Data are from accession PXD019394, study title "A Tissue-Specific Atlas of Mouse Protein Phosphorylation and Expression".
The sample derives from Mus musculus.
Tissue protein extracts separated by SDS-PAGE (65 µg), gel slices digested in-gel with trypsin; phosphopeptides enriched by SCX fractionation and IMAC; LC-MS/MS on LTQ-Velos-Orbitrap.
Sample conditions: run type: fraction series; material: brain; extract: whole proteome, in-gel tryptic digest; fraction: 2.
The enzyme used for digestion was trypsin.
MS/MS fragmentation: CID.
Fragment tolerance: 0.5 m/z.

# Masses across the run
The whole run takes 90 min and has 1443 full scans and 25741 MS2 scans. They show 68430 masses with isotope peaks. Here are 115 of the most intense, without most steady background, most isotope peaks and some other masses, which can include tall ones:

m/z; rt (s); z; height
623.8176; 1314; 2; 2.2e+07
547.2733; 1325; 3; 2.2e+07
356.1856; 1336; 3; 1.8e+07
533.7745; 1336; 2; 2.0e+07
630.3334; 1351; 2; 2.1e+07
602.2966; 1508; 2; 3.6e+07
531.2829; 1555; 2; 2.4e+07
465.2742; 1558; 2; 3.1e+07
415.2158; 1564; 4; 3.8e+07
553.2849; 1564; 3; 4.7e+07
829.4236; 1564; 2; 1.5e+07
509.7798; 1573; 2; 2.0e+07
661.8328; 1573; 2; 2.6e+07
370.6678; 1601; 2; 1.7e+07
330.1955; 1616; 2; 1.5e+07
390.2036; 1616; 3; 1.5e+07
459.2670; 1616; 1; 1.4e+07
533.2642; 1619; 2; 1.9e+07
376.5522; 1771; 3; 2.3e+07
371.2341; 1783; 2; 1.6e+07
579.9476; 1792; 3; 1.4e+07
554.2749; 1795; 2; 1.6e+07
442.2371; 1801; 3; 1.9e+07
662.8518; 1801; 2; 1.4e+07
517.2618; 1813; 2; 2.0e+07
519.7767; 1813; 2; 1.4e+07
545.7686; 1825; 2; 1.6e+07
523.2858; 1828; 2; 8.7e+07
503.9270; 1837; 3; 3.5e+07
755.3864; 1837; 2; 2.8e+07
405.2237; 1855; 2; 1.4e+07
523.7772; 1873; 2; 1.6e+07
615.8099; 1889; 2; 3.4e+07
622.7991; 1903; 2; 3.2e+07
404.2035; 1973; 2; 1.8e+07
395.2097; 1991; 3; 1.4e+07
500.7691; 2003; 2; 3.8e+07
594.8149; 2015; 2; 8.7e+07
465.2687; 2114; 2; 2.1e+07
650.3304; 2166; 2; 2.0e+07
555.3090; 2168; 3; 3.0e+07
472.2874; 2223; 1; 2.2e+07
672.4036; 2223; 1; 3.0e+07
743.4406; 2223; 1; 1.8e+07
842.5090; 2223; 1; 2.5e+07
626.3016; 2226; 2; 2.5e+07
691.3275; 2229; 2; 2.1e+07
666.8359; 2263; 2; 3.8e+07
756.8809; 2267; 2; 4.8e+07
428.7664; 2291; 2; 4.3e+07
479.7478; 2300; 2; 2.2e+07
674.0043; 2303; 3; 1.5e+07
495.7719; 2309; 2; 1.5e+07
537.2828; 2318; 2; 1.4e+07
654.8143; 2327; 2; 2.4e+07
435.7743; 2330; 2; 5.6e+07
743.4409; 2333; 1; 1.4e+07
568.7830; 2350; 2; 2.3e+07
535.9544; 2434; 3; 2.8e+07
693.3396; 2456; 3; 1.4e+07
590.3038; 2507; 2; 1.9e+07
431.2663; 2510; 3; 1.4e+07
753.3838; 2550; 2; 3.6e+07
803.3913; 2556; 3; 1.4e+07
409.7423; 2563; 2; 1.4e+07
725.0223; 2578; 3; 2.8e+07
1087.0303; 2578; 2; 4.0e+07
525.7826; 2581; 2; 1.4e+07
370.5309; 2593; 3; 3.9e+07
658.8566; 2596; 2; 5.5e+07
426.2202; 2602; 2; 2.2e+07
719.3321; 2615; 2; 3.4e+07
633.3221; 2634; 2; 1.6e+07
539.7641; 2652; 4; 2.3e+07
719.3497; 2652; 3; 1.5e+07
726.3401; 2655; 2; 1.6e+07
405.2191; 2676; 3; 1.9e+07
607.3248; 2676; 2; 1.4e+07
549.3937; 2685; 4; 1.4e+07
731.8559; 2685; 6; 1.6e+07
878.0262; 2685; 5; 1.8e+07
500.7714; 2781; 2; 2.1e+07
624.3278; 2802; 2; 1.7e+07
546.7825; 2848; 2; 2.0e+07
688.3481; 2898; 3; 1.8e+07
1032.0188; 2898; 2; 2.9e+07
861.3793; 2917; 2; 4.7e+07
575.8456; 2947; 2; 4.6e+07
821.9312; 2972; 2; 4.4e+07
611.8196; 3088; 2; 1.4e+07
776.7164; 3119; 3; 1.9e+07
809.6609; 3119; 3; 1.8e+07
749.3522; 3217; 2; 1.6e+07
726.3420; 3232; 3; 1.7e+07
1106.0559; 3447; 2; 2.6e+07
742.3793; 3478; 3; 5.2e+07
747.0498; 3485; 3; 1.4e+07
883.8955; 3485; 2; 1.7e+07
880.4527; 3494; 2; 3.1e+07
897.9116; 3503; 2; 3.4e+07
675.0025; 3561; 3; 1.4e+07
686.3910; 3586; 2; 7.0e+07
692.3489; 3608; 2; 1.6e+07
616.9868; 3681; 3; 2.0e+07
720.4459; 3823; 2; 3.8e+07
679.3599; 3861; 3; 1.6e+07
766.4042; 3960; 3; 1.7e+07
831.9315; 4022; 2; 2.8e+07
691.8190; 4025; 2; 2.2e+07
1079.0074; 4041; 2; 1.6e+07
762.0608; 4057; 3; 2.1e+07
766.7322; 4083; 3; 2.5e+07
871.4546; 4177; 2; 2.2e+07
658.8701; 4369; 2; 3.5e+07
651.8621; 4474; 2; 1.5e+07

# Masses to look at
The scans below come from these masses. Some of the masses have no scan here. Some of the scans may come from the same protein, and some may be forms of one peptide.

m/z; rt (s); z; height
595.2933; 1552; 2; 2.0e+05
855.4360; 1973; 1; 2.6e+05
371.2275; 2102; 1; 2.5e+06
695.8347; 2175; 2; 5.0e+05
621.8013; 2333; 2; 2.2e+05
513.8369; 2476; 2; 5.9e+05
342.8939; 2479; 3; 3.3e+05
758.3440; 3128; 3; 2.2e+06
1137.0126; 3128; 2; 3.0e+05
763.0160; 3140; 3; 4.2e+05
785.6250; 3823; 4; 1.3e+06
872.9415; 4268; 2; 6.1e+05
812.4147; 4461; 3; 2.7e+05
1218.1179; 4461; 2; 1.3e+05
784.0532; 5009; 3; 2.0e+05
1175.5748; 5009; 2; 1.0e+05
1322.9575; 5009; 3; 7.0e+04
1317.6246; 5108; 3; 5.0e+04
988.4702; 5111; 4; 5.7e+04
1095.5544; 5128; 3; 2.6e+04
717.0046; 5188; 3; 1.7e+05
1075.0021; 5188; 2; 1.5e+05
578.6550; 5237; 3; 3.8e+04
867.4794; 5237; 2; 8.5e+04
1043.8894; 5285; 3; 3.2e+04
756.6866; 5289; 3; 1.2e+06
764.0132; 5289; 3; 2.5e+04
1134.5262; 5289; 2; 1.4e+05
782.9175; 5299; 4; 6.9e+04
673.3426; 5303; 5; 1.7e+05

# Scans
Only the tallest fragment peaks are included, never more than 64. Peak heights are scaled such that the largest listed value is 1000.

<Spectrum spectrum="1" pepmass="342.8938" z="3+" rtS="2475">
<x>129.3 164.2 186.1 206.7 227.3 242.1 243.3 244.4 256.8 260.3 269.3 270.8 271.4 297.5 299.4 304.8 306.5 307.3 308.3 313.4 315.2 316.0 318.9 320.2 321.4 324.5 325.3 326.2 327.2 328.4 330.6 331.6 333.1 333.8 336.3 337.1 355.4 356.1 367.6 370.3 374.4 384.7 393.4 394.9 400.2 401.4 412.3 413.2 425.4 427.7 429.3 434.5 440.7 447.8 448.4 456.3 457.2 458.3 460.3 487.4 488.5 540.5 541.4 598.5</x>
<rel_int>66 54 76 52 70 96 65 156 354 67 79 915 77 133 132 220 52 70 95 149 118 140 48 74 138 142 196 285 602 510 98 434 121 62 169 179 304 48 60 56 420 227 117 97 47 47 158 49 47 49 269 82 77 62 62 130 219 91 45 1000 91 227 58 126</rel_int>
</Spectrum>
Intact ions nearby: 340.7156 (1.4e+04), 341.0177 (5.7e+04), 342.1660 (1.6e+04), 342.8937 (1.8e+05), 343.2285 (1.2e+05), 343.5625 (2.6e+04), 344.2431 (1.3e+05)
Fragment matches: 260.3 [y2 +LK], 374.4 [y3 +N], 487.4 [y4 +L], 244.4 [y4^2+], 308.3 [y5^2+ +Q], 393.4 [y7^2+ +IG], 355.4 [b3 +KLI], 412.3 [b4 +G], 540.5 [b5 +Q], 270.8 [b5^2+], 327.2 [b6^2+ or a3], 413.2 [b4 isotope], 488.5 [y4 isotope], 541.4 [b5 isotope]
Sequences that fit:
#1 KLIGQLNLK 0.99
Protein: Ubiquitin carboxyl-terminal hydrolase 9X (Usp9x, P70398)

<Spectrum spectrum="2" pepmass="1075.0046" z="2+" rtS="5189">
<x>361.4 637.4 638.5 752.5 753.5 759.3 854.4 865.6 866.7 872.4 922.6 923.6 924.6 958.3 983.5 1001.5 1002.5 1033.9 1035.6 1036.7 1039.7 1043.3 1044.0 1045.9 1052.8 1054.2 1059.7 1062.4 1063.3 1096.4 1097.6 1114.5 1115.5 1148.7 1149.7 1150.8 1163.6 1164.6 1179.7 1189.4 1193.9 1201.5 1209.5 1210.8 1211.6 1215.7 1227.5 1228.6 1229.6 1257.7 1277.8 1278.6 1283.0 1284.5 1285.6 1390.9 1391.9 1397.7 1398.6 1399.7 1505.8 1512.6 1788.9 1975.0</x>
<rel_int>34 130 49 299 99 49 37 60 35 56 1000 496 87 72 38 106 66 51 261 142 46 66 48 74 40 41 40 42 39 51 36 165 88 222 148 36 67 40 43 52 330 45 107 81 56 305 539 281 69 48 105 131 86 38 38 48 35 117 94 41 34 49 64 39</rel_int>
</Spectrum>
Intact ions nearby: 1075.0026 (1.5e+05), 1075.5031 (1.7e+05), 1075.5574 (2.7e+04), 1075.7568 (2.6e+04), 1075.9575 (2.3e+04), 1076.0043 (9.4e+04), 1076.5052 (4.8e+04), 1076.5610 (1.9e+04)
Fragment matches: 361.4 [y2 +WR], 637.4 [y4 +YL], 752.5 [y5 +D], 865.6 [y6 +L], 922.6 [y7 +G], 1035.6 [y8 +I], 1148.7 [y9 +L], 1277.8 [y10 +E], 1390.9 [y11 +L], 1505.8 [y12 +D], 1039.7 [y16^2+], 759.3 [b6], 872.4 [b7 +L], 1001.5 [b8 +E], 1114.5 [b9 +L], 1227.5 [b10 +I], 1284.5 [b11 +G], 1397.7 [b12 +L], 1512.6 [b13 +D], 1788.9 [b15 +YL], 1975.0 [b16 +W], 854.4 [b7-H2O], 983.5 [b8-H2O], 1096.4 [b9-H2O], 1209.5 [b10-H2O], 638.5 [y4 isotope], 753.5 [y5 isotope], 866.7 [y6 isotope], 923.6 [y7 isotope], 1002.5 [b8 isotope], 1036.7 [y8 isotope], 1097.6 [b9-H2O isotope], 1115.5 [b9 isotope], 1149.7 [y9 isotope], 1228.6 [b10 isotope], 1285.6 [b11 isotope], 1391.9 [y11 isotope], 1398.6 [b12 isotope]
Sequences that fit:
#1 AYM[+15.9949]M[+15.9949]DDLELIGLDYLWR 0.99
Protein: Ubiquitin carboxyl-terminal hydrolase 9X (Usp9x, P70398)

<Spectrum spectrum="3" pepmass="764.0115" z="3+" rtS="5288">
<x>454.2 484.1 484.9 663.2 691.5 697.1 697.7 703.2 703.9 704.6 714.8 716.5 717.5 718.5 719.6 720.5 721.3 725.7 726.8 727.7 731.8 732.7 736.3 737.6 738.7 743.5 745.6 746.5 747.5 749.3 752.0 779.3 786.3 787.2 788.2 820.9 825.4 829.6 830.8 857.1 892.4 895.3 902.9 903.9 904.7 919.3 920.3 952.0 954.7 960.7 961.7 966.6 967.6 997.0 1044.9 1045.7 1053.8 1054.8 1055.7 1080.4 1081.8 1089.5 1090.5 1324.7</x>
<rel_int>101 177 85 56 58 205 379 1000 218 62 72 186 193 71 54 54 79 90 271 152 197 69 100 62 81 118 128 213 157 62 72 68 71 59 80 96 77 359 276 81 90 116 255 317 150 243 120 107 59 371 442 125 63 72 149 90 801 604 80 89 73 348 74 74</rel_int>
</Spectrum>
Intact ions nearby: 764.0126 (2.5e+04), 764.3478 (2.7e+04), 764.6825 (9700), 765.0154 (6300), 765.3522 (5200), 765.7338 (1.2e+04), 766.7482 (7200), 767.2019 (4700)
Fragment matches: no assignments
Sequences that fit: unknown

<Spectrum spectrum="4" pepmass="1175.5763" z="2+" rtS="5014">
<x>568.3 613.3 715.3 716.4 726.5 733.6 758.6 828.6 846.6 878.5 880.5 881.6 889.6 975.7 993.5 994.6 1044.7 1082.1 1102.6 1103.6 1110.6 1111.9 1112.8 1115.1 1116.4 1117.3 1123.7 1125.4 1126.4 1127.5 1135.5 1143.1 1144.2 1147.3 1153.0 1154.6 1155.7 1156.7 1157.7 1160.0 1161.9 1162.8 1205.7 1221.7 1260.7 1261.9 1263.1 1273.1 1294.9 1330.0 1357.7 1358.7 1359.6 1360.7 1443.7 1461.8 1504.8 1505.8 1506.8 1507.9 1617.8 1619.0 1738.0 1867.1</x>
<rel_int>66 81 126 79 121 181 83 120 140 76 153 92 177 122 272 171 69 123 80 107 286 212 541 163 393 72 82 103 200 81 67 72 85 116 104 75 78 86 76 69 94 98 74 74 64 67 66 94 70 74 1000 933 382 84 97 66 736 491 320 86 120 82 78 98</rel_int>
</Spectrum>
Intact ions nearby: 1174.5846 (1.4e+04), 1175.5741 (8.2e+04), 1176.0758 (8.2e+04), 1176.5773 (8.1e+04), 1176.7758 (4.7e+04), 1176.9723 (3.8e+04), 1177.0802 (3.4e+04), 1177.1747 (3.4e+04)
Fragment matches: 613.3 [y4], 726.5 [y5 +L], 889.6 [y6 +Y], 1102.6 [y8 +NV], 1260.7 [y10 +AS], 1357.7 [y11 +P], 1504.8 [y12 +F], 1617.8 [y13 +I], 733.6 [b6], 846.6 [b7 +I], 993.5 [b8 +F], 1161.9 [b10 +PA], 1461.8 [b13 +SNV], 1738.0 [b15 +YL], 568.3 [b5-H2O], 715.3 [b6-H2O], 828.6 [b7-H2O], 975.7 [b8-H2O], 1443.7 [b13-H2O], 994.6 [b8 isotope], 1358.7 [y11 isotope], 1505.8 [y12 isotope], 1619.0 [y13 isotope]
Sequences that fit:
#1 ELIDDFIFPASNVYLQYM[+15.9949]R 0.99
Protein: Ubiquitin carboxyl-terminal hydrolase 9X (Usp9x, P70398)

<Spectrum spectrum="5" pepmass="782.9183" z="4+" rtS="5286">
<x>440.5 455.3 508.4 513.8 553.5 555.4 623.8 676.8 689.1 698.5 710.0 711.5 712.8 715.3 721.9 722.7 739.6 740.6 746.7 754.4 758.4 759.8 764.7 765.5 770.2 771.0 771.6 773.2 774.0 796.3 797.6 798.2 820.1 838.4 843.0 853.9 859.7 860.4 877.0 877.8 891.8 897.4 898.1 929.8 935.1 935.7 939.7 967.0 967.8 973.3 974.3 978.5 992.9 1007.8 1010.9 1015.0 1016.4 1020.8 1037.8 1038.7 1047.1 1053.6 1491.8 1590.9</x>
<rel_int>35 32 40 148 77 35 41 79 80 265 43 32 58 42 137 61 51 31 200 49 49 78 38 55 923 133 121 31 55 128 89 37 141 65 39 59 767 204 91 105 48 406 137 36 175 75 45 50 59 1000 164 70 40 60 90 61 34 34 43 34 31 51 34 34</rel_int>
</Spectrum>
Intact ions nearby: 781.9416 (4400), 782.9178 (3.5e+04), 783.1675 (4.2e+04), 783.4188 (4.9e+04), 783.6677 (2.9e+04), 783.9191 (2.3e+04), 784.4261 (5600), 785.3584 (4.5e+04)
Fragment matches: 555.4 [y5], 770.2 [y14^2+], 513.8 [y14^3+], 877.0 [y16^2+ +DV], 698.5 [y19^3+ +HSD], 797.6 [y22^3+ +NLA], 859.7 [y23^3+ +W], 897.4 [y24^3+ +L], 973.3 [y26^3+ +NL], 1010.9 [y27^3+ +L], 553.5 [b5], 689.1 [b12^2+], 746.7 [b13^2+ +D], 1590.9 [b14 +V], 796.3 [b14^2+], 721.9 [y20^3+ or y13^2+]
Sequences that fit:
#1 VLNLLWNLAHSDDVPVDIM[+15.9949]DLALSAHIK 0.99
Protein: Ubiquitin carboxyl-terminal hydrolase 9X (Usp9x, P70398) (or a close relative)

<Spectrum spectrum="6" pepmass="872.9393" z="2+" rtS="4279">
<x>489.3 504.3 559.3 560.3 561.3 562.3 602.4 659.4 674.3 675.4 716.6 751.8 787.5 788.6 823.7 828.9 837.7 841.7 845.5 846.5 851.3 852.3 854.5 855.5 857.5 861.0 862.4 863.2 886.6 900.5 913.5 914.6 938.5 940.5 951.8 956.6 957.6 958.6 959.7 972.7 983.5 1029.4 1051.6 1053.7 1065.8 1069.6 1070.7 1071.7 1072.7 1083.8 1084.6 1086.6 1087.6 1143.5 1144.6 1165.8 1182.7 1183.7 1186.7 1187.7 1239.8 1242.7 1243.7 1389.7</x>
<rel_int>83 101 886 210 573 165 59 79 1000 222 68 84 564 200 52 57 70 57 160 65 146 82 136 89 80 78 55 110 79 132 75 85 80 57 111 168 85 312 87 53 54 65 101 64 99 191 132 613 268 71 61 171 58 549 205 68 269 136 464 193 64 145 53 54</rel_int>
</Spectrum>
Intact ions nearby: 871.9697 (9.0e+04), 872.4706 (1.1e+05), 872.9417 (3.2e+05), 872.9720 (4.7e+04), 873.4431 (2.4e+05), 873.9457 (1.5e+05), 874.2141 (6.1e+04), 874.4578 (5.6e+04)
Fragment matches: 559.3 [y5], 674.3 [y6 +D], 787.5 [y7 +I], 900.5 [y8 +L], 1086.6 [y10 +GE], 1143.5 [y11 +G], 1242.7 [y12 +V], 1389.7 [y13 +F], 751.8 [y14^2+ +L], 602.4 [b5], 659.4 [b6 +G], 716.6 [b7 +G], 845.5 [b8 +E], 958.6 [b9 +L], 1071.7 [b10 +I], 1186.7 [b11 +D], 940.5 [b9-H2O], 1053.7 [b10-H2O], 560.3 [y5 isotope], 675.4 [y6 isotope], 788.6 [y7 isotope], 846.5 [b8 isotope], 959.7 [b9 isotope], 1072.7 [b10 isotope], 1087.6 [y10 isotope], 1144.6 [y11 isotope], 1187.7 [b11 isotope], 1243.7 [y12 isotope]
Sequences that fit:
#1 IELFVGGELIDPGDDR 0.99
Protein: Ubiquitin carboxyl-terminal hydrolase 9X (Usp9x, P70398)

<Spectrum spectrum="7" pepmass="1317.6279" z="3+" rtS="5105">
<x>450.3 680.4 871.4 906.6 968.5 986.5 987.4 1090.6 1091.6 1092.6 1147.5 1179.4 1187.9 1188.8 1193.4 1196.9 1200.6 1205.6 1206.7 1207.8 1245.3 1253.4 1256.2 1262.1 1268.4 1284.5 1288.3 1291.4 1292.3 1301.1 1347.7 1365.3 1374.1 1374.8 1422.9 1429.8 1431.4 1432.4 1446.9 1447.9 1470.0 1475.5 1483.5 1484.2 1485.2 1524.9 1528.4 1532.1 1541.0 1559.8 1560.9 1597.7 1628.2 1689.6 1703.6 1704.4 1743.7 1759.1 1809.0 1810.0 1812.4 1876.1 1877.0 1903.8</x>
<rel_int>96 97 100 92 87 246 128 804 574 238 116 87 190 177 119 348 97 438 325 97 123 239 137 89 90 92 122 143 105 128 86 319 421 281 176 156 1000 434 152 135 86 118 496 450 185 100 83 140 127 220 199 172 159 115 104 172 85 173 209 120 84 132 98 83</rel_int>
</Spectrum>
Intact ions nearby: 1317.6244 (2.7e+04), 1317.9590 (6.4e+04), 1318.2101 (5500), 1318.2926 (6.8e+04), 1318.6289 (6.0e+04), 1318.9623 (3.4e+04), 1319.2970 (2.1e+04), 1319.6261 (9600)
Fragment matches: 450.3 [y4], 680.4 [y6 +TE], 906.6 [y8 +LL], 1090.6 [y10 +PS], 1205.6 [y11 +D], 1446.9 [y13 +QL], 1559.8 [y14 +L], 1483.5 [y26^2+], 1541.0 [y27^2+ +D], 1597.7 [y28^2+ +L], 1703.6 [y30^2+ +PD], 871.4 [b8], 986.5 [b9 +D], 1147.5 [b20^2+], 1196.9 [b21^2+ +V], 1253.4 [b22^2+ +L], 1374.1 [b24^2+ +QL], 1431.4 [b25^2+ +D], 1809.0 [b32^2+], 1429.8 [y13-NH3], 968.5 [b9-H2O], 987.4 [b9 isotope], 1091.6 [y10 isotope], 1206.7 [y11 isotope], 1447.9 [y13 isotope], 1560.9 [y14 isotope]
Sequences that fit:
#1 LMGDEPDLDPDINKDFFESNVLQLDPSLLTEN[+0.9840]GMK 0.85
Protein: Ubiquitin carboxyl-terminal hydrolase 9X (Usp9x, P70398)

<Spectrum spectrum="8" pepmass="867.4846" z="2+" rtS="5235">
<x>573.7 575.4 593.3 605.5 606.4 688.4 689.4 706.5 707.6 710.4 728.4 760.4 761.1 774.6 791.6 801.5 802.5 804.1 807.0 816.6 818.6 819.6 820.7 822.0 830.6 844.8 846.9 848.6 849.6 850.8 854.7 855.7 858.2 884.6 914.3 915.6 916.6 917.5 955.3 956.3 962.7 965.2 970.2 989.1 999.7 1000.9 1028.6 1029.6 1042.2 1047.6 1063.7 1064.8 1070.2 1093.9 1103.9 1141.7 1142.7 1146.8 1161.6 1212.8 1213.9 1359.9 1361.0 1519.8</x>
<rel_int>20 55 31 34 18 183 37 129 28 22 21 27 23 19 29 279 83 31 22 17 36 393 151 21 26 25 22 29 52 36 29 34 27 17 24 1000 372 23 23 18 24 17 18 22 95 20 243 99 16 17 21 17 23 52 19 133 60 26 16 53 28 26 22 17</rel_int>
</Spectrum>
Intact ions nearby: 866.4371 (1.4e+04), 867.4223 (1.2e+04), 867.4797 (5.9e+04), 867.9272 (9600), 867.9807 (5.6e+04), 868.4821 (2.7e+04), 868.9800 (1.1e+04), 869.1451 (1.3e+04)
Fragment matches: 818.6 [y8], 915.6 [y9 +P], 1028.6 [y10 +I], 1141.7 [y11 +L], 1212.8 [y12 +A], 1359.9 [y13 +F], 593.3 [b5], 706.5 [b6 +L], 819.6 [b7 +I], 575.4 [b5-H2O], 688.4 [b6-H2O], 999.7 [b9-H2O], 791.6 [a7], 801.5 [b7-H2O or y8-NH3], 707.6 [b6 isotope], 820.7 [b7 isotope], 1000.9 [b9-H2O isotope], 1029.6 [y10 isotope], 1142.7 [y11 isotope], 1213.9 [y12 isotope], 1361.0 [y13 isotope]
Sequences that fit:
#1 TLC[+57.0215]FALIPTALDALSK 0.99
Protein: Ubiquitin carboxyl-terminal hydrolase 9X (Usp9x, P70398)

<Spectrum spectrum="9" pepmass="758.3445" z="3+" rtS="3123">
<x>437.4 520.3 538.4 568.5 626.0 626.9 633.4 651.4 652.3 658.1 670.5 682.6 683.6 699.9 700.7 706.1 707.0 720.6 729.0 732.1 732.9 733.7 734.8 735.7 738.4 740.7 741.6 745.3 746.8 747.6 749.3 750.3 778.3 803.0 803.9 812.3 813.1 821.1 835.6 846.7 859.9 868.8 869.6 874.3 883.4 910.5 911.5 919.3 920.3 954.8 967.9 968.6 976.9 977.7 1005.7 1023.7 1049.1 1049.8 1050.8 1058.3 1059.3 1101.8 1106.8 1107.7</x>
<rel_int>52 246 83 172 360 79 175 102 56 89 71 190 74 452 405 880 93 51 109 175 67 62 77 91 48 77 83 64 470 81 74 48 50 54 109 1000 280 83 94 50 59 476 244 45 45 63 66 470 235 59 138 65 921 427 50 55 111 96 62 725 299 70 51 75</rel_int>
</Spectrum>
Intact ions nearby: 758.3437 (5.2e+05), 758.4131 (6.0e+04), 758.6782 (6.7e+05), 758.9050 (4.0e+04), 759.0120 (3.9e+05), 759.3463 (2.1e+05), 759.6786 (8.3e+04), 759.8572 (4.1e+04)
Fragment matches: 520.3 [y4], 633.4 [y5 +I], 835.6 [y7 +DS], 568.5 [y10^2+ +GDK], 626.0 [y11^2+ +D], 682.6 [y12^2+ +L], 732.1 [y13^2+ +V], 812.3 [y14^2+ +C[+57.0215]], 868.8 [y15^2+ +L], 919.3 [y16^2+ +T], 976.9 [y17^2+ +D], 1058.3 [y18^2+ +Y], 706.1 [y18^3+], 1101.8 [y19^2+ +S], 437.4 [b4], 538.4 [b5 +T], 651.4 [b6 +L], 910.5 [b8 +C[+57.0215]V], 1023.7 [b9 +L], 821.1 [b15^2+], 1049.1 [y18-H2O^2+], 1049.8 [b19^2+ or y18-NH3^2+], 652.3 [b6 isotope]
Sequences that fit:
#1 ASYDTLC[+57.0215]VLDGDKDSINC[+57.0215]AR 0.99
Protein: Ubiquitin carboxyl-terminal hydrolase 9X (Usp9x, P70398)

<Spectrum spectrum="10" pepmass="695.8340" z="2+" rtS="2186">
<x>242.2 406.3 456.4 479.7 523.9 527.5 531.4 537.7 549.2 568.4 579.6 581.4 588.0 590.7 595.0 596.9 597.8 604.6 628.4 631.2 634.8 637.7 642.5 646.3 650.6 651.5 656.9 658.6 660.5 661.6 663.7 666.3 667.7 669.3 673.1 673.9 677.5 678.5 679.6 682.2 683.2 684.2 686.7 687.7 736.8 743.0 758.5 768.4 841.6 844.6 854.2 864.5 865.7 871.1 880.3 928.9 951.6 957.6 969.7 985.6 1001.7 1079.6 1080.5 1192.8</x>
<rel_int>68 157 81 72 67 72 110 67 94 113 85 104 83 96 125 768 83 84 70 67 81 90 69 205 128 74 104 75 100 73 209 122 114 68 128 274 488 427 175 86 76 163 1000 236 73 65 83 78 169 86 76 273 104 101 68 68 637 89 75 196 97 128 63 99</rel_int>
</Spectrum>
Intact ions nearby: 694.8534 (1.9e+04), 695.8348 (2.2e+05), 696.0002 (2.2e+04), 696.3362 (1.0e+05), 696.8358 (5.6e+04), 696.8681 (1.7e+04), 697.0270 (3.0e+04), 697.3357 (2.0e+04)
Fragment matches: 406.3 [y3 +AC[+57.0215]R], 864.5 [y7], 951.6 [y8 +S], 1079.6 [y9 +Q], 596.9 [y10^2+ +I], 646.3 [y11^2+ +V], 527.5 [b5], 642.5 [b6 +N[+0.9840]], 985.6 [b9 +DDI], 957.6 [a9], 686.7 [p-H2O^2+], 865.7 [y7 isotope], 1080.5 [y9 isotope]
Sequences that fit:
#1 VVIQSN[+0.9840]DDIAC[+57.0215]R 0.95
Protein: Ubiquitin carboxyl-terminal hydrolase 9X (Usp9x, P70398)

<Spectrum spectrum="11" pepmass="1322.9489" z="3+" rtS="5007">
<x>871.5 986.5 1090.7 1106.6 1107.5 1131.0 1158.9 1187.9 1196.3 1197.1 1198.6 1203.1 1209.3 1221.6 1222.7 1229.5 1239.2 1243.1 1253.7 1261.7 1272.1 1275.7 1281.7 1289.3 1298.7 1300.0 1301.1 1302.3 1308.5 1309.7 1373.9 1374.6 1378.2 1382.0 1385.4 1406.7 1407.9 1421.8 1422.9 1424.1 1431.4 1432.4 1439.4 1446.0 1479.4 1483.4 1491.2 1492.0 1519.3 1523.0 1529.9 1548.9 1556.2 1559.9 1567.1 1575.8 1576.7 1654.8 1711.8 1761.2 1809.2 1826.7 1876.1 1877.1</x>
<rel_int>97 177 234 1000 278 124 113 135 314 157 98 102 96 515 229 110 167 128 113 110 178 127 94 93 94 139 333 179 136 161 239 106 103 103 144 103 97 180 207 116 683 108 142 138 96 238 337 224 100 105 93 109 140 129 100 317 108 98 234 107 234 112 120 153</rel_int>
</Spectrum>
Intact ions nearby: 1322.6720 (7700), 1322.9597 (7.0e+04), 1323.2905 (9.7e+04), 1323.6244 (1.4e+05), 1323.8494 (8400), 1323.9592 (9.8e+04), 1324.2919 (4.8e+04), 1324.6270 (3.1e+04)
Relative to scan 7, the neutral mass is about 15.96 Da heavier. Shared peaks include scan 7's b8, b9, b24^2+, b25^2+ and b32^2+. Moved by the same mass, divided by the ion's charge: scan 7's y10 to 1106.6, y11 to 1221.6, y14 to 1575.8, y26^2+ to 1491.2, y27^2+ to 1548.9.
Fragment matches: 1106.6 [y10], 1221.6 [y11 +D], 1575.8 [y14 +LQL], 1876.1 [y17 +SNV], 1272.1 [y22^2+], 1385.4 [y24^2+ +IN], 1491.2 [y26^2+ +PD], 1548.9 [y27^2+ +D], 871.5 [b8], 986.5 [b9 +D], 1198.6 [b11 +PD], 1196.3 [b21^2+], 1373.9 [b24^2+ +LQL], 1431.4 [b25^2+ +D], 1809.2 [b32^2+], 1107.5 [y10 isotope], 1222.7 [y11 isotope], 1576.7 [y14 isotope], 1877.1 [y17 isotope]
Sequences that fit:
#1 LMGDEPDLDPDINKDFFESNVLQLDPSLLTEN[+0.9840]GM[+15.9949]K 0.80
Protein: Ubiquitin carboxyl-terminal hydrolase 9X (Usp9x, P70398), if the peptide is right

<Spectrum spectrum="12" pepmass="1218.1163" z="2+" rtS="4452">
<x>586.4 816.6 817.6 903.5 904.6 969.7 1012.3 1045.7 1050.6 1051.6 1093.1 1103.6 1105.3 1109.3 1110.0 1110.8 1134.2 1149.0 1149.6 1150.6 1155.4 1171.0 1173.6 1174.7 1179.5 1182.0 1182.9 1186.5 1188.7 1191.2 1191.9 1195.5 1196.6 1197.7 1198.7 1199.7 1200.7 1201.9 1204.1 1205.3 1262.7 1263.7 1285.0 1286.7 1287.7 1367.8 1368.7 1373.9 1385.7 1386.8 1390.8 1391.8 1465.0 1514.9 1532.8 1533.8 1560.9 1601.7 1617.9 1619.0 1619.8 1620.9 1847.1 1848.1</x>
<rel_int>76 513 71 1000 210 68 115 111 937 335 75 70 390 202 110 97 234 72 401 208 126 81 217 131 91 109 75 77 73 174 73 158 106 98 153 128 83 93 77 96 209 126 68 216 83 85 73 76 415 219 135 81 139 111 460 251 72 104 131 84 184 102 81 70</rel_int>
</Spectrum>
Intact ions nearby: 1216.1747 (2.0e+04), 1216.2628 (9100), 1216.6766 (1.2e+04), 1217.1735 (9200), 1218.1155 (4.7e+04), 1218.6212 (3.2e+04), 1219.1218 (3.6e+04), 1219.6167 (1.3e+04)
Fragment matches: 816.6 [y7], 903.5 [y8 +S], 1050.6 [y9 +F], 1149.6 [y10 +V], 1262.7 [y11 +L], 1390.8 [y12 +Q], 1560.9 [y14 +GL], 1617.9 [y15 +G], 1012.3 [y19^2+], 1105.3 [y20^2+ +W], 1045.7 [b10], 1173.6 [b11 +Q], 1286.7 [b12 +L], 1385.7 [b13 +V], 1532.8 [b14 +F], 1619.8 [b15 +S], 1367.8 [b13-H2O], 1514.9 [b14-H2O], 817.6 [y7 isotope], 904.6 [y8 isotope], 1051.6 [y9 isotope], 1150.6 [y10 isotope], 1174.7 [b11 isotope], 1263.7 [y11 isotope], 1287.7 [b12 isotope], 1386.8 [b13 isotope], 1391.8 [y12 isotope], 1533.8 [b14 isotope], 1619.0 [y15 isotope], 1620.9 [b15 isotope]
Sequences that fit:
#1 IIWTSGC[+57.0215]GGLQLVFSPNEEVTK 0.90
Protein: Ubiquitin carboxyl-terminal hydrolase 9X (Usp9x, P70398)

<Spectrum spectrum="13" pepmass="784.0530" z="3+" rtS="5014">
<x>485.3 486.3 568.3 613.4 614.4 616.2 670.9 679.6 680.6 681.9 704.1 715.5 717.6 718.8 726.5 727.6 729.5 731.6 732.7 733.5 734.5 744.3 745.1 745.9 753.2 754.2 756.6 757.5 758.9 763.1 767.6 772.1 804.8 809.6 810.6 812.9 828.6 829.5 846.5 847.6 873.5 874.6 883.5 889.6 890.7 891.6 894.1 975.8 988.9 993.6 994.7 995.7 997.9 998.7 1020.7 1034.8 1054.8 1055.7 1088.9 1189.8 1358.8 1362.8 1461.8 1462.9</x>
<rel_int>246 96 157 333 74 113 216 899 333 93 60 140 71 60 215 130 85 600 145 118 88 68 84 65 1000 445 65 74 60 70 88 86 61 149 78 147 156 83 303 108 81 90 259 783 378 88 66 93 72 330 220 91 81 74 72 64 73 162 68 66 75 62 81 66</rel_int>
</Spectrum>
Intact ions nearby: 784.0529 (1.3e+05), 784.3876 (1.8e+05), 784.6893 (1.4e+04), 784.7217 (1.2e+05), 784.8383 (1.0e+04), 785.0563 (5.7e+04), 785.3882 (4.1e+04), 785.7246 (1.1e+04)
Same neutral mass as scan 4, in a different charge state and at about the same time. Recurring here: scan 4's b7, b8, b13, y4, y5 and y6.
Fragment matches: 485.3 [y3 +YM[+15.9949]R], 613.4 [y4 +Q], 726.5 [y5 +L], 889.6 [y6 +Y], 1189.8 [y9 +SNV], 679.6 [y11^2+ +PA], 753.2 [y12^2+ +F], 809.6 [y13^2+ +I], 997.9 [y16^2+ +DDF], 1054.8 [y17^2+ +I], 846.5 [b7], 993.6 [b8 +F], 1362.8 [b12], 681.9 [b12^2+], 1461.8 [b13 +V], 731.6 [b13^2+], 812.9 [b14^2+ +Y], 568.3 [b5-H2O], 486.3 [y3 isotope], 614.4 [y4 isotope], 727.6 [y5 isotope], 847.6 [b7 isotope], 890.7 [y6 isotope], 994.7 [b8 isotope], 1462.9 [b13 isotope]
Sequences that fit:
#1 ELIDDFIFPASNVYLQYM[+15.9949]R 0.99
Protein: Ubiquitin carboxyl-terminal hydrolase 9X (Usp9x, P70398)

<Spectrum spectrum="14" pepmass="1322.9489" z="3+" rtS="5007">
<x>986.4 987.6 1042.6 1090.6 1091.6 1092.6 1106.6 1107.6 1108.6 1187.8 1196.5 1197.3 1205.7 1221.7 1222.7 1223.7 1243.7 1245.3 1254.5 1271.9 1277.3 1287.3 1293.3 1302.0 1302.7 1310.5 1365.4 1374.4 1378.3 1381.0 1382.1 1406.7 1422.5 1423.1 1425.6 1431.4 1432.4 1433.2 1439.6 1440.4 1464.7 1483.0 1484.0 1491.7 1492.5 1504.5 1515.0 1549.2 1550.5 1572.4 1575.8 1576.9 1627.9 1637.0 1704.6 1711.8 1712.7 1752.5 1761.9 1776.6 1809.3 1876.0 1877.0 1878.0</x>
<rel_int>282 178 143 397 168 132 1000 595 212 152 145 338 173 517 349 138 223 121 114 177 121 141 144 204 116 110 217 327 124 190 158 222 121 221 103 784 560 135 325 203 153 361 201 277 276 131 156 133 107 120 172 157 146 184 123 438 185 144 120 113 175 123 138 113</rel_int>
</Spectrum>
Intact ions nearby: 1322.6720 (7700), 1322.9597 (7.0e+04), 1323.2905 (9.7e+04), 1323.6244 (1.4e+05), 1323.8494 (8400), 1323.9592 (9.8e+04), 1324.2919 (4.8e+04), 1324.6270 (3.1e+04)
Compared with scan 7, this peptide measures about 15.96 Da heavier. Recurring here: scan 7's b9, b21^2+, b25^2+ and b32^2+. Shifted by that mass, divided by the ion's charge: that scan's y10 to 1106.6, y11 to 1221.7, y14 to 1575.8, y26^2+ to 1491.7, y27^2+ to 1549.2.
Fragment matches: 1106.6 [y10], 1221.7 [y11 +D], 1575.8 [y14 +LQL], 1876.0 [y17 +SNV], 1271.9 [y22^2+], 1491.7 [y26^2+], 1549.2 [y27^2+ +D], 1711.8 [y30^2+ +PDL], 986.4 [b9], 1425.6 [b13], 1196.5 [b21^2+], 1431.4 [b25^2+], 1809.3 [b32^2+], 1107.6 [y10 isotope], 1222.7 [y11 isotope], 1576.9 [y14 isotope], 1877.0 [y17 isotope]
Sequences that fit:
#1 LMGDEPDLDPDINKDFFESNVLQLDPSLLTEN[+0.9840]GM[+15.9949]K 0.70
Protein: Ubiquitin carboxyl-terminal hydrolase 9X (Usp9x, P70398), if the peptide is right

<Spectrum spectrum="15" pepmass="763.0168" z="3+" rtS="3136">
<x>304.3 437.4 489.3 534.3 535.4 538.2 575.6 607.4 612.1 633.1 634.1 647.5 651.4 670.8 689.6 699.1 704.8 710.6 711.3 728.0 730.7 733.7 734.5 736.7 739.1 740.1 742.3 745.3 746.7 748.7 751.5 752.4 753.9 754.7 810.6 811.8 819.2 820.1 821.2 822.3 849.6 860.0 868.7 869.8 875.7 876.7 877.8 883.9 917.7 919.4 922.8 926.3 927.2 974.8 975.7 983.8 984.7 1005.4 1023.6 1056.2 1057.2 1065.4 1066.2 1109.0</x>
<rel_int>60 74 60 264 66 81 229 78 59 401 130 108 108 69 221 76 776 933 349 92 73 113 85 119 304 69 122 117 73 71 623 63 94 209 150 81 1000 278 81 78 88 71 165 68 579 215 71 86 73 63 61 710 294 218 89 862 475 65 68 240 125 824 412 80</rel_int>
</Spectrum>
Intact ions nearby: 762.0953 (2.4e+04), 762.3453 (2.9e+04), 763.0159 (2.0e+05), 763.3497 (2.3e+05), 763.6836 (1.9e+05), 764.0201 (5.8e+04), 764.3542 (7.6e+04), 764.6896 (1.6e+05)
Against scan 9, this peptide measures about 14.02 Da heavier. Recurring here: that scan's b5, b6 and b9. Shifted by that mass, divided by the ion's charge: scan 9's y4 to 534.3, y5 to 647.5, y7 to 849.6, y10^2+ to 575.6, y11^2+ to 633.1.
Fragment matches: 534.3 [y4], 647.5 [y5 +I], 849.6 [y7 +DS], 489.3 [y8^2+ +K], 575.6 [y10^2+ +GD], 633.1 [y11^2+ +D], 689.6 [y12^2+ +L], 739.1 [y13^2+ +V], 819.2 [y14^2+ +C[+57.0215]], 875.7 [y15^2+ +L], 926.3 [y16^2+ +T], 983.8 [y17^2+ +D], 1065.4 [y18^2+ +Y], 710.6 [y18^3+], 538.2 [b5], 651.4 [b6 +L], 1023.6 [b9 +C[+57.0215]VL], 1005.4 [b9-H2O], 535.4 [y4 isotope]
Sequences that fit:
#1 ASYDTLC[+57.0215]VLDGDKDSINC[+71.0371]AR 0.70
Protein: Ubiquitin carboxyl-terminal hydrolase 9X (Usp9x, P70398), if the peptide is right

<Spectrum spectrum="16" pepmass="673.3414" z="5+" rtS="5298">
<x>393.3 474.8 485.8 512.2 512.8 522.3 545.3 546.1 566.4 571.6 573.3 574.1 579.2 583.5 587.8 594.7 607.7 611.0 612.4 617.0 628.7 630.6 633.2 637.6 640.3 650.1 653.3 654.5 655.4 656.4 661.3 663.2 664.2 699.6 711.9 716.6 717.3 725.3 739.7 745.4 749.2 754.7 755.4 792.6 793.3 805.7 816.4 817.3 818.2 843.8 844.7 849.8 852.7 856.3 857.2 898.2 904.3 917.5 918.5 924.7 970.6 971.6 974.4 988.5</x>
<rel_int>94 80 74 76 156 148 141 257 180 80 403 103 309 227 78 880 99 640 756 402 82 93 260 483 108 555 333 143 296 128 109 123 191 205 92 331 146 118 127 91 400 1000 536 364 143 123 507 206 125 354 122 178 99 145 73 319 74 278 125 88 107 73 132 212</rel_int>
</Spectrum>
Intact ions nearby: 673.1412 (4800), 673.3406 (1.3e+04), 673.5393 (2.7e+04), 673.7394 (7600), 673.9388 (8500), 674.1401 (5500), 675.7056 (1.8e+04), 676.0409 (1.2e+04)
Fragment matches: 393.3 [y3 +SMR], 522.3 [y4 +E], 653.3 [y5 +M], 816.4 [y6 +Y], 917.5 [y7 +T], 988.5 [y8 +A], 843.8 [y22^3+], 711.9 [b12^2+], 792.6 [b21^3+], 904.3 [b24^3+ +ATY], 566.4 [a5], 654.5 [y5 isotope], 817.3 [y6 isotope], 918.5 [y7 isotope]
Sequences that fit:
#1 HDLIN[+0.9840]QLQHNHALVTLVAENLATYMESMR 0.25
#2 HDLINQLQHNHALVTLVAENLATYMESMR at M+1 0.25
#3 HDLINQLQHN[+0.9840]HALVTLVAENLATYMESMR 0.20
#4 HDLINQ[+0.9840]LQHNHALVTLVAENLATYMESMR 0.10
Protein: Ubiquitin carboxyl-terminal hydrolase 9X (Usp9x, P70398), if the peptide is right

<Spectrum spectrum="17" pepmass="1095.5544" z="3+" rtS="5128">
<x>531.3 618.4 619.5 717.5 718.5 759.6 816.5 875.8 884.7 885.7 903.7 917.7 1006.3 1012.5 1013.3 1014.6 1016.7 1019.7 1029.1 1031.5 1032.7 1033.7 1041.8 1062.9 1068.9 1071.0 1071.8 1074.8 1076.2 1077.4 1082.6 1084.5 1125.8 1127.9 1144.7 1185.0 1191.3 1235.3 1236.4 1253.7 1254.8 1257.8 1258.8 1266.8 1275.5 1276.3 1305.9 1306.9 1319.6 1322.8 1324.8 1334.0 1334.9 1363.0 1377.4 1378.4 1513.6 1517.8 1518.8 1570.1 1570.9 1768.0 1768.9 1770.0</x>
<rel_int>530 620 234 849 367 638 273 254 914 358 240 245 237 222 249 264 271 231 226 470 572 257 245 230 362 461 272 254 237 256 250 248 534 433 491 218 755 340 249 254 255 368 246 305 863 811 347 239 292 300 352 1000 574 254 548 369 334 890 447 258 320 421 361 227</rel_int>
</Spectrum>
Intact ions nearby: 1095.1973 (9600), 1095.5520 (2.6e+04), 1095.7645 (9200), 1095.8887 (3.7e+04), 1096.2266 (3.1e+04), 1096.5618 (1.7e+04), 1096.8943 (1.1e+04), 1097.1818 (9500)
Fragment matches: 917.7 [y7], 1031.5 [y8 +N], 1144.7 [y9 +L], 1257.8 [y10 +L], 1768.0 [y15], 884.7 [y15^2+], 1322.8 [y23^2+], 1077.4 [b9], 759.6 [b13^2+], 1071.0 [b19^2+], 1127.9 [b20^2+ +L], 1185.0 [b21^2+ +N], 1363.0 [b24^2+ +NEI], 1513.6 [b26^2+ +DW], 1570.1 [b27^2+ +L], 1014.6 [b18^2+ or y8-NH3], 1517.8 [b13 or y26^2+], 1258.8 [y10 isotope], 1768.9 [y15 isotope]
Sequences that fit:
#1 HLLNYAYN[+0.9840]SNINVPNAEVLLNNEIDWLK 0.35
#2 HLLNYAYNSN[+0.9840]INVPNAEVLLNNEIDWLK 0.30
#3 HLLN[+0.9840]YAYNSNINVPNAEVLLNNEIDWLK 0.15
#4 HLLNYAYNSNIN[+0.9840]VPNAEVLLNNEIDWLK 0.05
These differ only in where the modification sits.
Protein: Ubiquitin carboxyl-terminal hydrolase 9X (Usp9x, P70398)

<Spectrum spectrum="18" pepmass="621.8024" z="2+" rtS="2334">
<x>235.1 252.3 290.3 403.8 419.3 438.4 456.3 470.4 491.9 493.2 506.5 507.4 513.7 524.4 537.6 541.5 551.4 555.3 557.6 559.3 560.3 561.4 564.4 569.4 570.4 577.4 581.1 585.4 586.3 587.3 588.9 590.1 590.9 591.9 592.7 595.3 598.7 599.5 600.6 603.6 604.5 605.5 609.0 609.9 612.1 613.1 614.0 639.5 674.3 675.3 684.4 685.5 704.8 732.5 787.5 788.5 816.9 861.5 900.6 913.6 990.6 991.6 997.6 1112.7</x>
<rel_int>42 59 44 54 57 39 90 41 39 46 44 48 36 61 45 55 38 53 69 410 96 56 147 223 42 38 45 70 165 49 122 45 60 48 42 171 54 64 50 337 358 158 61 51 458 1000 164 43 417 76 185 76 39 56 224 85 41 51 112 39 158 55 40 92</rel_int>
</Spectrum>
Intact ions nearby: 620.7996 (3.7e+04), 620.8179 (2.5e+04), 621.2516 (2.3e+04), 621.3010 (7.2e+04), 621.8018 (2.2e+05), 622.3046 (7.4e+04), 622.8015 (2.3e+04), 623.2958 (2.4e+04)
Compared with scan 6, this peptide measures about 502.27 Da lighter. The peaks in common include scan 6's y5, y6, y7 and y8. Moved by the same mass: that scan's b9 to 456.3 (b5 here), b10 to 569.4 (b6 here), b11 to 684.4 (b7 here).
Fragment matches: 290.3 [y2 +DR], 559.3 [y5 +PGD], 674.3 [y6 +D], 787.5 [y7 +I], 900.6 [y8 +L], 456.3 [b5], 569.4 [b6 +I], 684.4 [b7 +D], 438.4 [b5-H2O], 551.4 [b6-H2O], 613.1 [p-H2O^2+], 560.3 [y5 isotope], 570.4 [b6 isotope], 675.3 [y6 isotope], 685.5 [b7 isotope], 788.5 [y7 isotope]
Sequences that fit:
#1 VGGELIDPGDDR 0.80
Protein: Ubiquitin carboxyl-terminal hydrolase 9X (Usp9x, P70398), if the peptide is right

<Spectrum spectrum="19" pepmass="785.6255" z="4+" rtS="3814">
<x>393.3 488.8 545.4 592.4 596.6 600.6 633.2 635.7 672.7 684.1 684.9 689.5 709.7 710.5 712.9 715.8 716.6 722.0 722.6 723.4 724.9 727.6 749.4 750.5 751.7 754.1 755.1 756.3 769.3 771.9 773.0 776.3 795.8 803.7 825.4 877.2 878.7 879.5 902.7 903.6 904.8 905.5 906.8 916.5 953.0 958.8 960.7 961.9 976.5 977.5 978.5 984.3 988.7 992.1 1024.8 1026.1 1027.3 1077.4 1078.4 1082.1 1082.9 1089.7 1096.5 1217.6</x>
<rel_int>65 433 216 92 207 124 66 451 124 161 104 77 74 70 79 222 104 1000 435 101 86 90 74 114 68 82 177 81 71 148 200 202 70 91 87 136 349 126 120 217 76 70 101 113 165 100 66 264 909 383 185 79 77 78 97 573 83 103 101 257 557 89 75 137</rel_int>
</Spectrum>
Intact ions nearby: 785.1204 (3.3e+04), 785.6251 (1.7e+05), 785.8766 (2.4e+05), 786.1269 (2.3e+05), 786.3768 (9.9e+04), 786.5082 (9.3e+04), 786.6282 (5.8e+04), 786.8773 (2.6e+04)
Fragment matches: 393.3 [y3 +FAR], 750.5 [y6 +DEL], 976.5 [y8 +PE], 488.8 [y8^2+], 1089.7 [y9 +L], 1217.6 [y10 +Q], 825.4 [b14^2+], 961.9 [b17^2+ +SSV], 1026.1 [b18^2+ +Q], 1082.9 [b19^2+ +L], 773.0 [b13-H2O^2+], 903.6 [b16-H2O^2+], 635.7 [y5 or b17-H2O^3+], 977.5 [y8 isotope]
Sequences that fit:
#1 FHIYN[+0.9840]GTRPC[+57.0215]ESVSSSVQLPEDELFAR 0.80
#2 FHIYNGTR[+0.9840]PC[+57.0215]ESVSSSVQLPEDELFAR 0.05
These differ only in where the modification sits.
Protein: Ubiquitin carboxyl-terminal hydrolase 9X (Usp9x, P70398)

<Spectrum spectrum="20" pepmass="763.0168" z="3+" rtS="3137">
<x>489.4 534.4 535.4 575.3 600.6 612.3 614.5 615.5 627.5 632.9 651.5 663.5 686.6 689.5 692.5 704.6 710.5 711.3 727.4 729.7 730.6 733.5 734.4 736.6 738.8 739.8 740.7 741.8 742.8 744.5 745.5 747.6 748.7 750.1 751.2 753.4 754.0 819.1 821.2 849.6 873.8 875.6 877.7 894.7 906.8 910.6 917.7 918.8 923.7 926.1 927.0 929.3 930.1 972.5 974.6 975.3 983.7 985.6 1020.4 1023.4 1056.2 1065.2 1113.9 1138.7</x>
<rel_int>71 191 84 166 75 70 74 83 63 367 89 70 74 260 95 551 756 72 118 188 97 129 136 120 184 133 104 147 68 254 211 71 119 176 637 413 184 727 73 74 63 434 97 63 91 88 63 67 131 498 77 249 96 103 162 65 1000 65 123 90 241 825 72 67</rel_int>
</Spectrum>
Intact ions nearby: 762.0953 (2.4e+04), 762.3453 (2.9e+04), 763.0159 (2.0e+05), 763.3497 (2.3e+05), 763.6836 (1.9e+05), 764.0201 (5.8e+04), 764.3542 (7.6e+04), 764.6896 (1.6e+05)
Compared with scan 9, this peptide measures about 14.02 Da heavier. Shared peaks include scan 9's b9 and b15^2+. Moved by the same mass, divided by the ion's charge: scan 9's y4 to 534.4, y7 to 849.6, y10^2+ to 575.3, y11^2+ to 632.9, y12^2+ to 689.5.
Fragment matches: 534.4 [y4], 734.4 [y6 +SI], 849.6 [y7 +D], 489.4 [y8^2+ +K], 575.3 [y10^2+ +GD], 632.9 [y11^2+ +D], 689.5 [y12^2+ +L], 738.8 [y13^2+ +V], 819.1 [y14^2+ +C[+57.0215]], 875.6 [y15^2+ +L], 926.1 [y16^2+ +T], 983.7 [y17^2+ +D], 1065.2 [y18^2+ +Y], 710.5 [y18^3+], 1023.4 [b9], 1138.7 [b10 +D], 821.2 [b15^2+], 877.7 [b16^2+ +I], 535.4 [y4 isotope]
Sequences that fit:
#1 ASYDTLC[+57.0215]VLDGDKDSINC[+71.0371]AR 0.70
Protein: Ubiquitin carboxyl-terminal hydrolase 9X (Usp9x, P70398), if the peptide is right

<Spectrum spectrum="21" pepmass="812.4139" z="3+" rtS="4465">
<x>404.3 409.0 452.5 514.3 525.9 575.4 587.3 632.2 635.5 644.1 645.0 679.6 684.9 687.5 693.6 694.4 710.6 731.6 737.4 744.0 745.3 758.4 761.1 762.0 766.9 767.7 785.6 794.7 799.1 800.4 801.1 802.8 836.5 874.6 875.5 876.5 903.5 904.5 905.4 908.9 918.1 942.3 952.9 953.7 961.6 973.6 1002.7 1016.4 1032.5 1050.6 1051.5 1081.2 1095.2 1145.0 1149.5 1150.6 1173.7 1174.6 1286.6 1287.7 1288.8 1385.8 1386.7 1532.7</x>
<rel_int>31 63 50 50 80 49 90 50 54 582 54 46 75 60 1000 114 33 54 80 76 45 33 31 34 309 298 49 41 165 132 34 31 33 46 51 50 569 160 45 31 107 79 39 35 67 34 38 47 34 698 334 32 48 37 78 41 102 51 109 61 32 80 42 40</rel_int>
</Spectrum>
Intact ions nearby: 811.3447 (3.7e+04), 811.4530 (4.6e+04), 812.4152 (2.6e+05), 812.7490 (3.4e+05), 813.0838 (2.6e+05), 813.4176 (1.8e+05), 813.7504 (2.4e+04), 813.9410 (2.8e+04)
The same neutral mass as scan 12, in a different charge state and at about the same time. Shared peaks include scan 12's b11, b12, b13, b14, y8, y9 and y10.
Fragment matches: 903.5 [y8], 452.5 [y8^2+], 1050.6 [y9 +F], 525.9 [y9^2+], 1149.5 [y10 +V], 575.4 [y10^2+], 918.1 [y17^2+], 961.6 [y18^2+ +S], 514.3 [b4], 875.5 [b8], 1173.7 [b11 +GLQ], 1286.6 [b12 +L], 644.1 [b12^2+], 1385.8 [b13 +V], 693.6 [b13^2+], 1532.7 [b14 +F], 766.9 [b14^2+], 1032.5 [y9-H2O], 800.4 [b7-H2O], 587.3 [b11^2+ or y5-H2O], 1051.5 [y9 isotope], 1150.6 [y10 isotope], 1174.6 [b11 isotope], 1287.7 [b12 isotope], 1386.7 [b13 isotope]
Sequences that fit:
#1 IIWTSGC[+57.0215]GGLQLVFSPNEEVTK 0.90
Protein: Ubiquitin carboxyl-terminal hydrolase 9X (Usp9x, P70398)

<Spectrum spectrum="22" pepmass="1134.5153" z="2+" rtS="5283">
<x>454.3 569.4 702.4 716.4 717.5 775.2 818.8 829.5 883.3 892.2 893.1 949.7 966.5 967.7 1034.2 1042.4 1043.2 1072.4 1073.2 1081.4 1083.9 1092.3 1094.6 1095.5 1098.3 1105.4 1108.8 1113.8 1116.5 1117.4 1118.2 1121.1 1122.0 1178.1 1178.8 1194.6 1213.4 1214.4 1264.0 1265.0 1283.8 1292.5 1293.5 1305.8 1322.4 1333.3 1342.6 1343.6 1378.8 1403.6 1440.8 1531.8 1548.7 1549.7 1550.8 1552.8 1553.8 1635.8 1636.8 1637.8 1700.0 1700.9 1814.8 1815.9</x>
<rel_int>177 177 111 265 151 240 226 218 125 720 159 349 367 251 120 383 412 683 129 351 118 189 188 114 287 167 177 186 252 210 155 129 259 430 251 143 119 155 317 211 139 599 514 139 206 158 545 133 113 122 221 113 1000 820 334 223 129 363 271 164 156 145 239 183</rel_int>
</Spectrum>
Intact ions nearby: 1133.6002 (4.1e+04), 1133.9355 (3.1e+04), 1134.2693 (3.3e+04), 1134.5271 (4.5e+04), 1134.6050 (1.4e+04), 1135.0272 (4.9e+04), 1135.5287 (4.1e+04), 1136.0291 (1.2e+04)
Fragment matches: 454.3 [y3 +C[+57.0215]FK], 569.4 [y4 +D], 716.4 [y5 +F], 829.5 [y6 +L], 966.5 [y7 +H], 1081.4 [y8 +D], 1194.6 [y9 +L], 1548.7 [y12 +PEQ], 1635.8 [y13 +S], 892.2 [y14^2+ +F], 949.7 [y15^2+ +D], 1042.4 [y16^2+ +W], 1552.8 [b13], 1700.0 [b14 +F], 1814.8 [b15 +D], 702.4 [b6-H2O], 717.5 [y5 isotope], 967.7 [y7 isotope], 1549.7 [y12 isotope], 1553.8 [b13 isotope], 1636.8 [y13 isotope], 1700.9 [b14 isotope], 1815.9 [b15 isotope]
Sequences that fit:
#1 LAWDFSPEQLDHLFDC[+57.0215]FK 0.90
Protein: Ubiquitin carboxyl-terminal hydrolase 9X (Usp9x, P70398)

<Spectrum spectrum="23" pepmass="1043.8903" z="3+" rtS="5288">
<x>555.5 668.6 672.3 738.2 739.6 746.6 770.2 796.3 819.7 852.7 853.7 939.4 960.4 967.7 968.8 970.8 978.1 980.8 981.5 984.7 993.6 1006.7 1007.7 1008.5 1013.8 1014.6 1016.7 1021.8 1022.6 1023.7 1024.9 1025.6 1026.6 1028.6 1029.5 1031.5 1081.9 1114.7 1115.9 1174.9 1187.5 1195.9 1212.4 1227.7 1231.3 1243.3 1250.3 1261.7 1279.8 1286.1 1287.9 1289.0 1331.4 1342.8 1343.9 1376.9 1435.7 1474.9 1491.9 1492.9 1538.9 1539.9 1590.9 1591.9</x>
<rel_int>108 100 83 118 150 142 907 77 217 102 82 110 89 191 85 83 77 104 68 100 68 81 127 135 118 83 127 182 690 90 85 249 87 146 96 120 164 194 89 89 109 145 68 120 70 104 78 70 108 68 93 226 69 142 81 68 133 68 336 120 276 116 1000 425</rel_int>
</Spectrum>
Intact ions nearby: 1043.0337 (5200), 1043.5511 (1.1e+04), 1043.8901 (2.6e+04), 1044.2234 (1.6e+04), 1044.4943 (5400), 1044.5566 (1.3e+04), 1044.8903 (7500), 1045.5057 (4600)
Fragment matches: 555.5 [y5], 668.6 [y6 +L], 852.7 [y8 +LA], 967.7 [y9 +D], 1114.7 [y10 +M[+15.9949]], 1227.7 [y11 +I], 1342.8 [y12 +D], 1538.9 [y14 +PV], 770.2 [y14^2+], 819.7 [y15^2+ +V], 978.1 [y18^2+ +SDD], 1289.0 [y23^2+], 1174.9 [b10], 1261.7 [b11 +S], 1376.9 [b12 +D], 746.6 [b13^2+ +D], 1590.9 [b14 +V], 796.3 [b14^2+], 1081.9 [b19^2+], 1231.3 [b22^2+ +DLA], 1287.9 [b23^2+ +L], 1331.4 [b24^2+ +S], 1474.9 [b13-NH3], 739.6 [y7 or b6], 1195.9 [y22^2+ or b21^2+], 1491.9 [b27^2+ or b13], 968.8 [y9 isotope], 1115.9 [y10 isotope], 1343.9 [y12 isotope], 1539.9 [y14 isotope], 1591.9 [b14 isotope]
Sequences that fit:
#1 VLNLLWNLAHSDDVPVDIM[+15.9949]DLALSAHIK at M+1 0.85
#2 VLNLLWN[+0.9840]LAHSDDVPVDIM[+15.9949]DLALSAHIK 0.10
The 1 Da shift has two readings: isotope or deamidation.
Protein: Ubiquitin carboxyl-terminal hydrolase 9X (Usp9x, P70398) (or a close relative)

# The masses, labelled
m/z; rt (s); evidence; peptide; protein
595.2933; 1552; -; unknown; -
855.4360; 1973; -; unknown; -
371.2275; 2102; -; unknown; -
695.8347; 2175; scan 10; VVIQSN[+0.9840]DDIAC[+57.0215]R; Usp9x
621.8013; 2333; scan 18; VGGELIDPGDDR (uncertain); Usp9x, if the peptide is right
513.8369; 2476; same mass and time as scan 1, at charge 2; KLIGQLNLK; Usp9x
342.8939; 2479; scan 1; KLIGQLNLK; Usp9x
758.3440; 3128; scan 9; ASYDTLC[+57.0215]VLDGDKDSINC[+57.0215]AR; Usp9x
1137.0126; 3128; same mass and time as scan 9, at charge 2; ASYDTLC[+57.0215]VLDGDKDSINC[+57.0215]AR; Usp9x
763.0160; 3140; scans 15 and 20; ASYDTLC[+57.0215]VLDGDKDSINC[+71.0371]AR (uncertain); Usp9x, if the peptide is right
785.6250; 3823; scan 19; FHIYN[+0.9840]GTRPC[+57.0215]ESVSSSVQLPEDELFAR (site uncertain); Usp9x
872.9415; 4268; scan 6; IELFVGGELIDPGDDR; Usp9x
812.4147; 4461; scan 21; IIWTSGC[+57.0215]GGLQLVFSPNEEVTK; Usp9x
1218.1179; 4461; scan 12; IIWTSGC[+57.0215]GGLQLVFSPNEEVTK; Usp9x
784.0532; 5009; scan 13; ELIDDFIFPASNVYLQYM[+15.9949]R; Usp9x
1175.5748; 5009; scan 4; ELIDDFIFPASNVYLQYM[+15.9949]R; Usp9x
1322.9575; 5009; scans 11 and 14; LMGDEPDLDPDINKDFFESNVLQLDPSLLTEN[+0.9840]GM[+15.9949]K (uncertain); Usp9x, if the peptide is right
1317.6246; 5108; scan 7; LMGDEPDLDPDINKDFFESNVLQLDPSLLTEN[+0.9840]GMK; Usp9x
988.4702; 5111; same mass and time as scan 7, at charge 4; LMGDEPDLDPDINKDFFESNVLQLDPSLLTEN[+0.9840]GMK; Usp9x
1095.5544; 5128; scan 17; HLLNYAYN[+0.9840]SNINVPNAEVLLNNEIDWLK (site uncertain); Usp9x
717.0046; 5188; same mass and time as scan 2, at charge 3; AYM[+15.9949]M[+15.9949]DDLELIGLDYLWR; Usp9x
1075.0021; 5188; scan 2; AYM[+15.9949]M[+15.9949]DDLELIGLDYLWR; Usp9x
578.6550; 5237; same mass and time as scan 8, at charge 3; TLC[+57.0215]FALIPTALDALSK; Usp9x
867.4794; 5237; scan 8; TLC[+57.0215]FALIPTALDALSK; Usp9x
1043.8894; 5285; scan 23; VLNLLWNLAHSDDVPVDIM[+15.9949]DLALSAHIK at M+1; Usp9x (or a close relative)
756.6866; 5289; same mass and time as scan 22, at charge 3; LAWDFSPEQLDHLFDC[+57.0215]FK; Usp9x
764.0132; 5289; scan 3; unknown; -
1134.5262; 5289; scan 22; LAWDFSPEQLDHLFDC[+57.0215]FK; Usp9x
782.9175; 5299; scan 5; VLNLLWNLAHSDDVPVDIM[+15.9949]DLALSAHIK; Usp9x (or a close relative)
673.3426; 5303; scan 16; HDLIN[+0.9840]QLQHNHALVTLVAENLATYMESMR (only a guess); Usp9x, if the peptide is right

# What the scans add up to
- Scans 1, 2, 4, 5, 6, 7, 8, 9, 10, 12, 13, 17, 19, 21, 22 and 23: 13 peptides of Ubiquitin carboxyl-terminal hydrolase 9X (Usp9x, P70398). These scans cover residues 184-210, 456-473, 507-534, 704-738, 760-788, 825-844, 932-956, 1245-1266, 1293-1308, 1381-1408 and 1461-1479 of its 2559 residues. 1 of the peptides could also come from a close relative. Scans 11, 14, 15, 16, 18 and 20 may belong here too.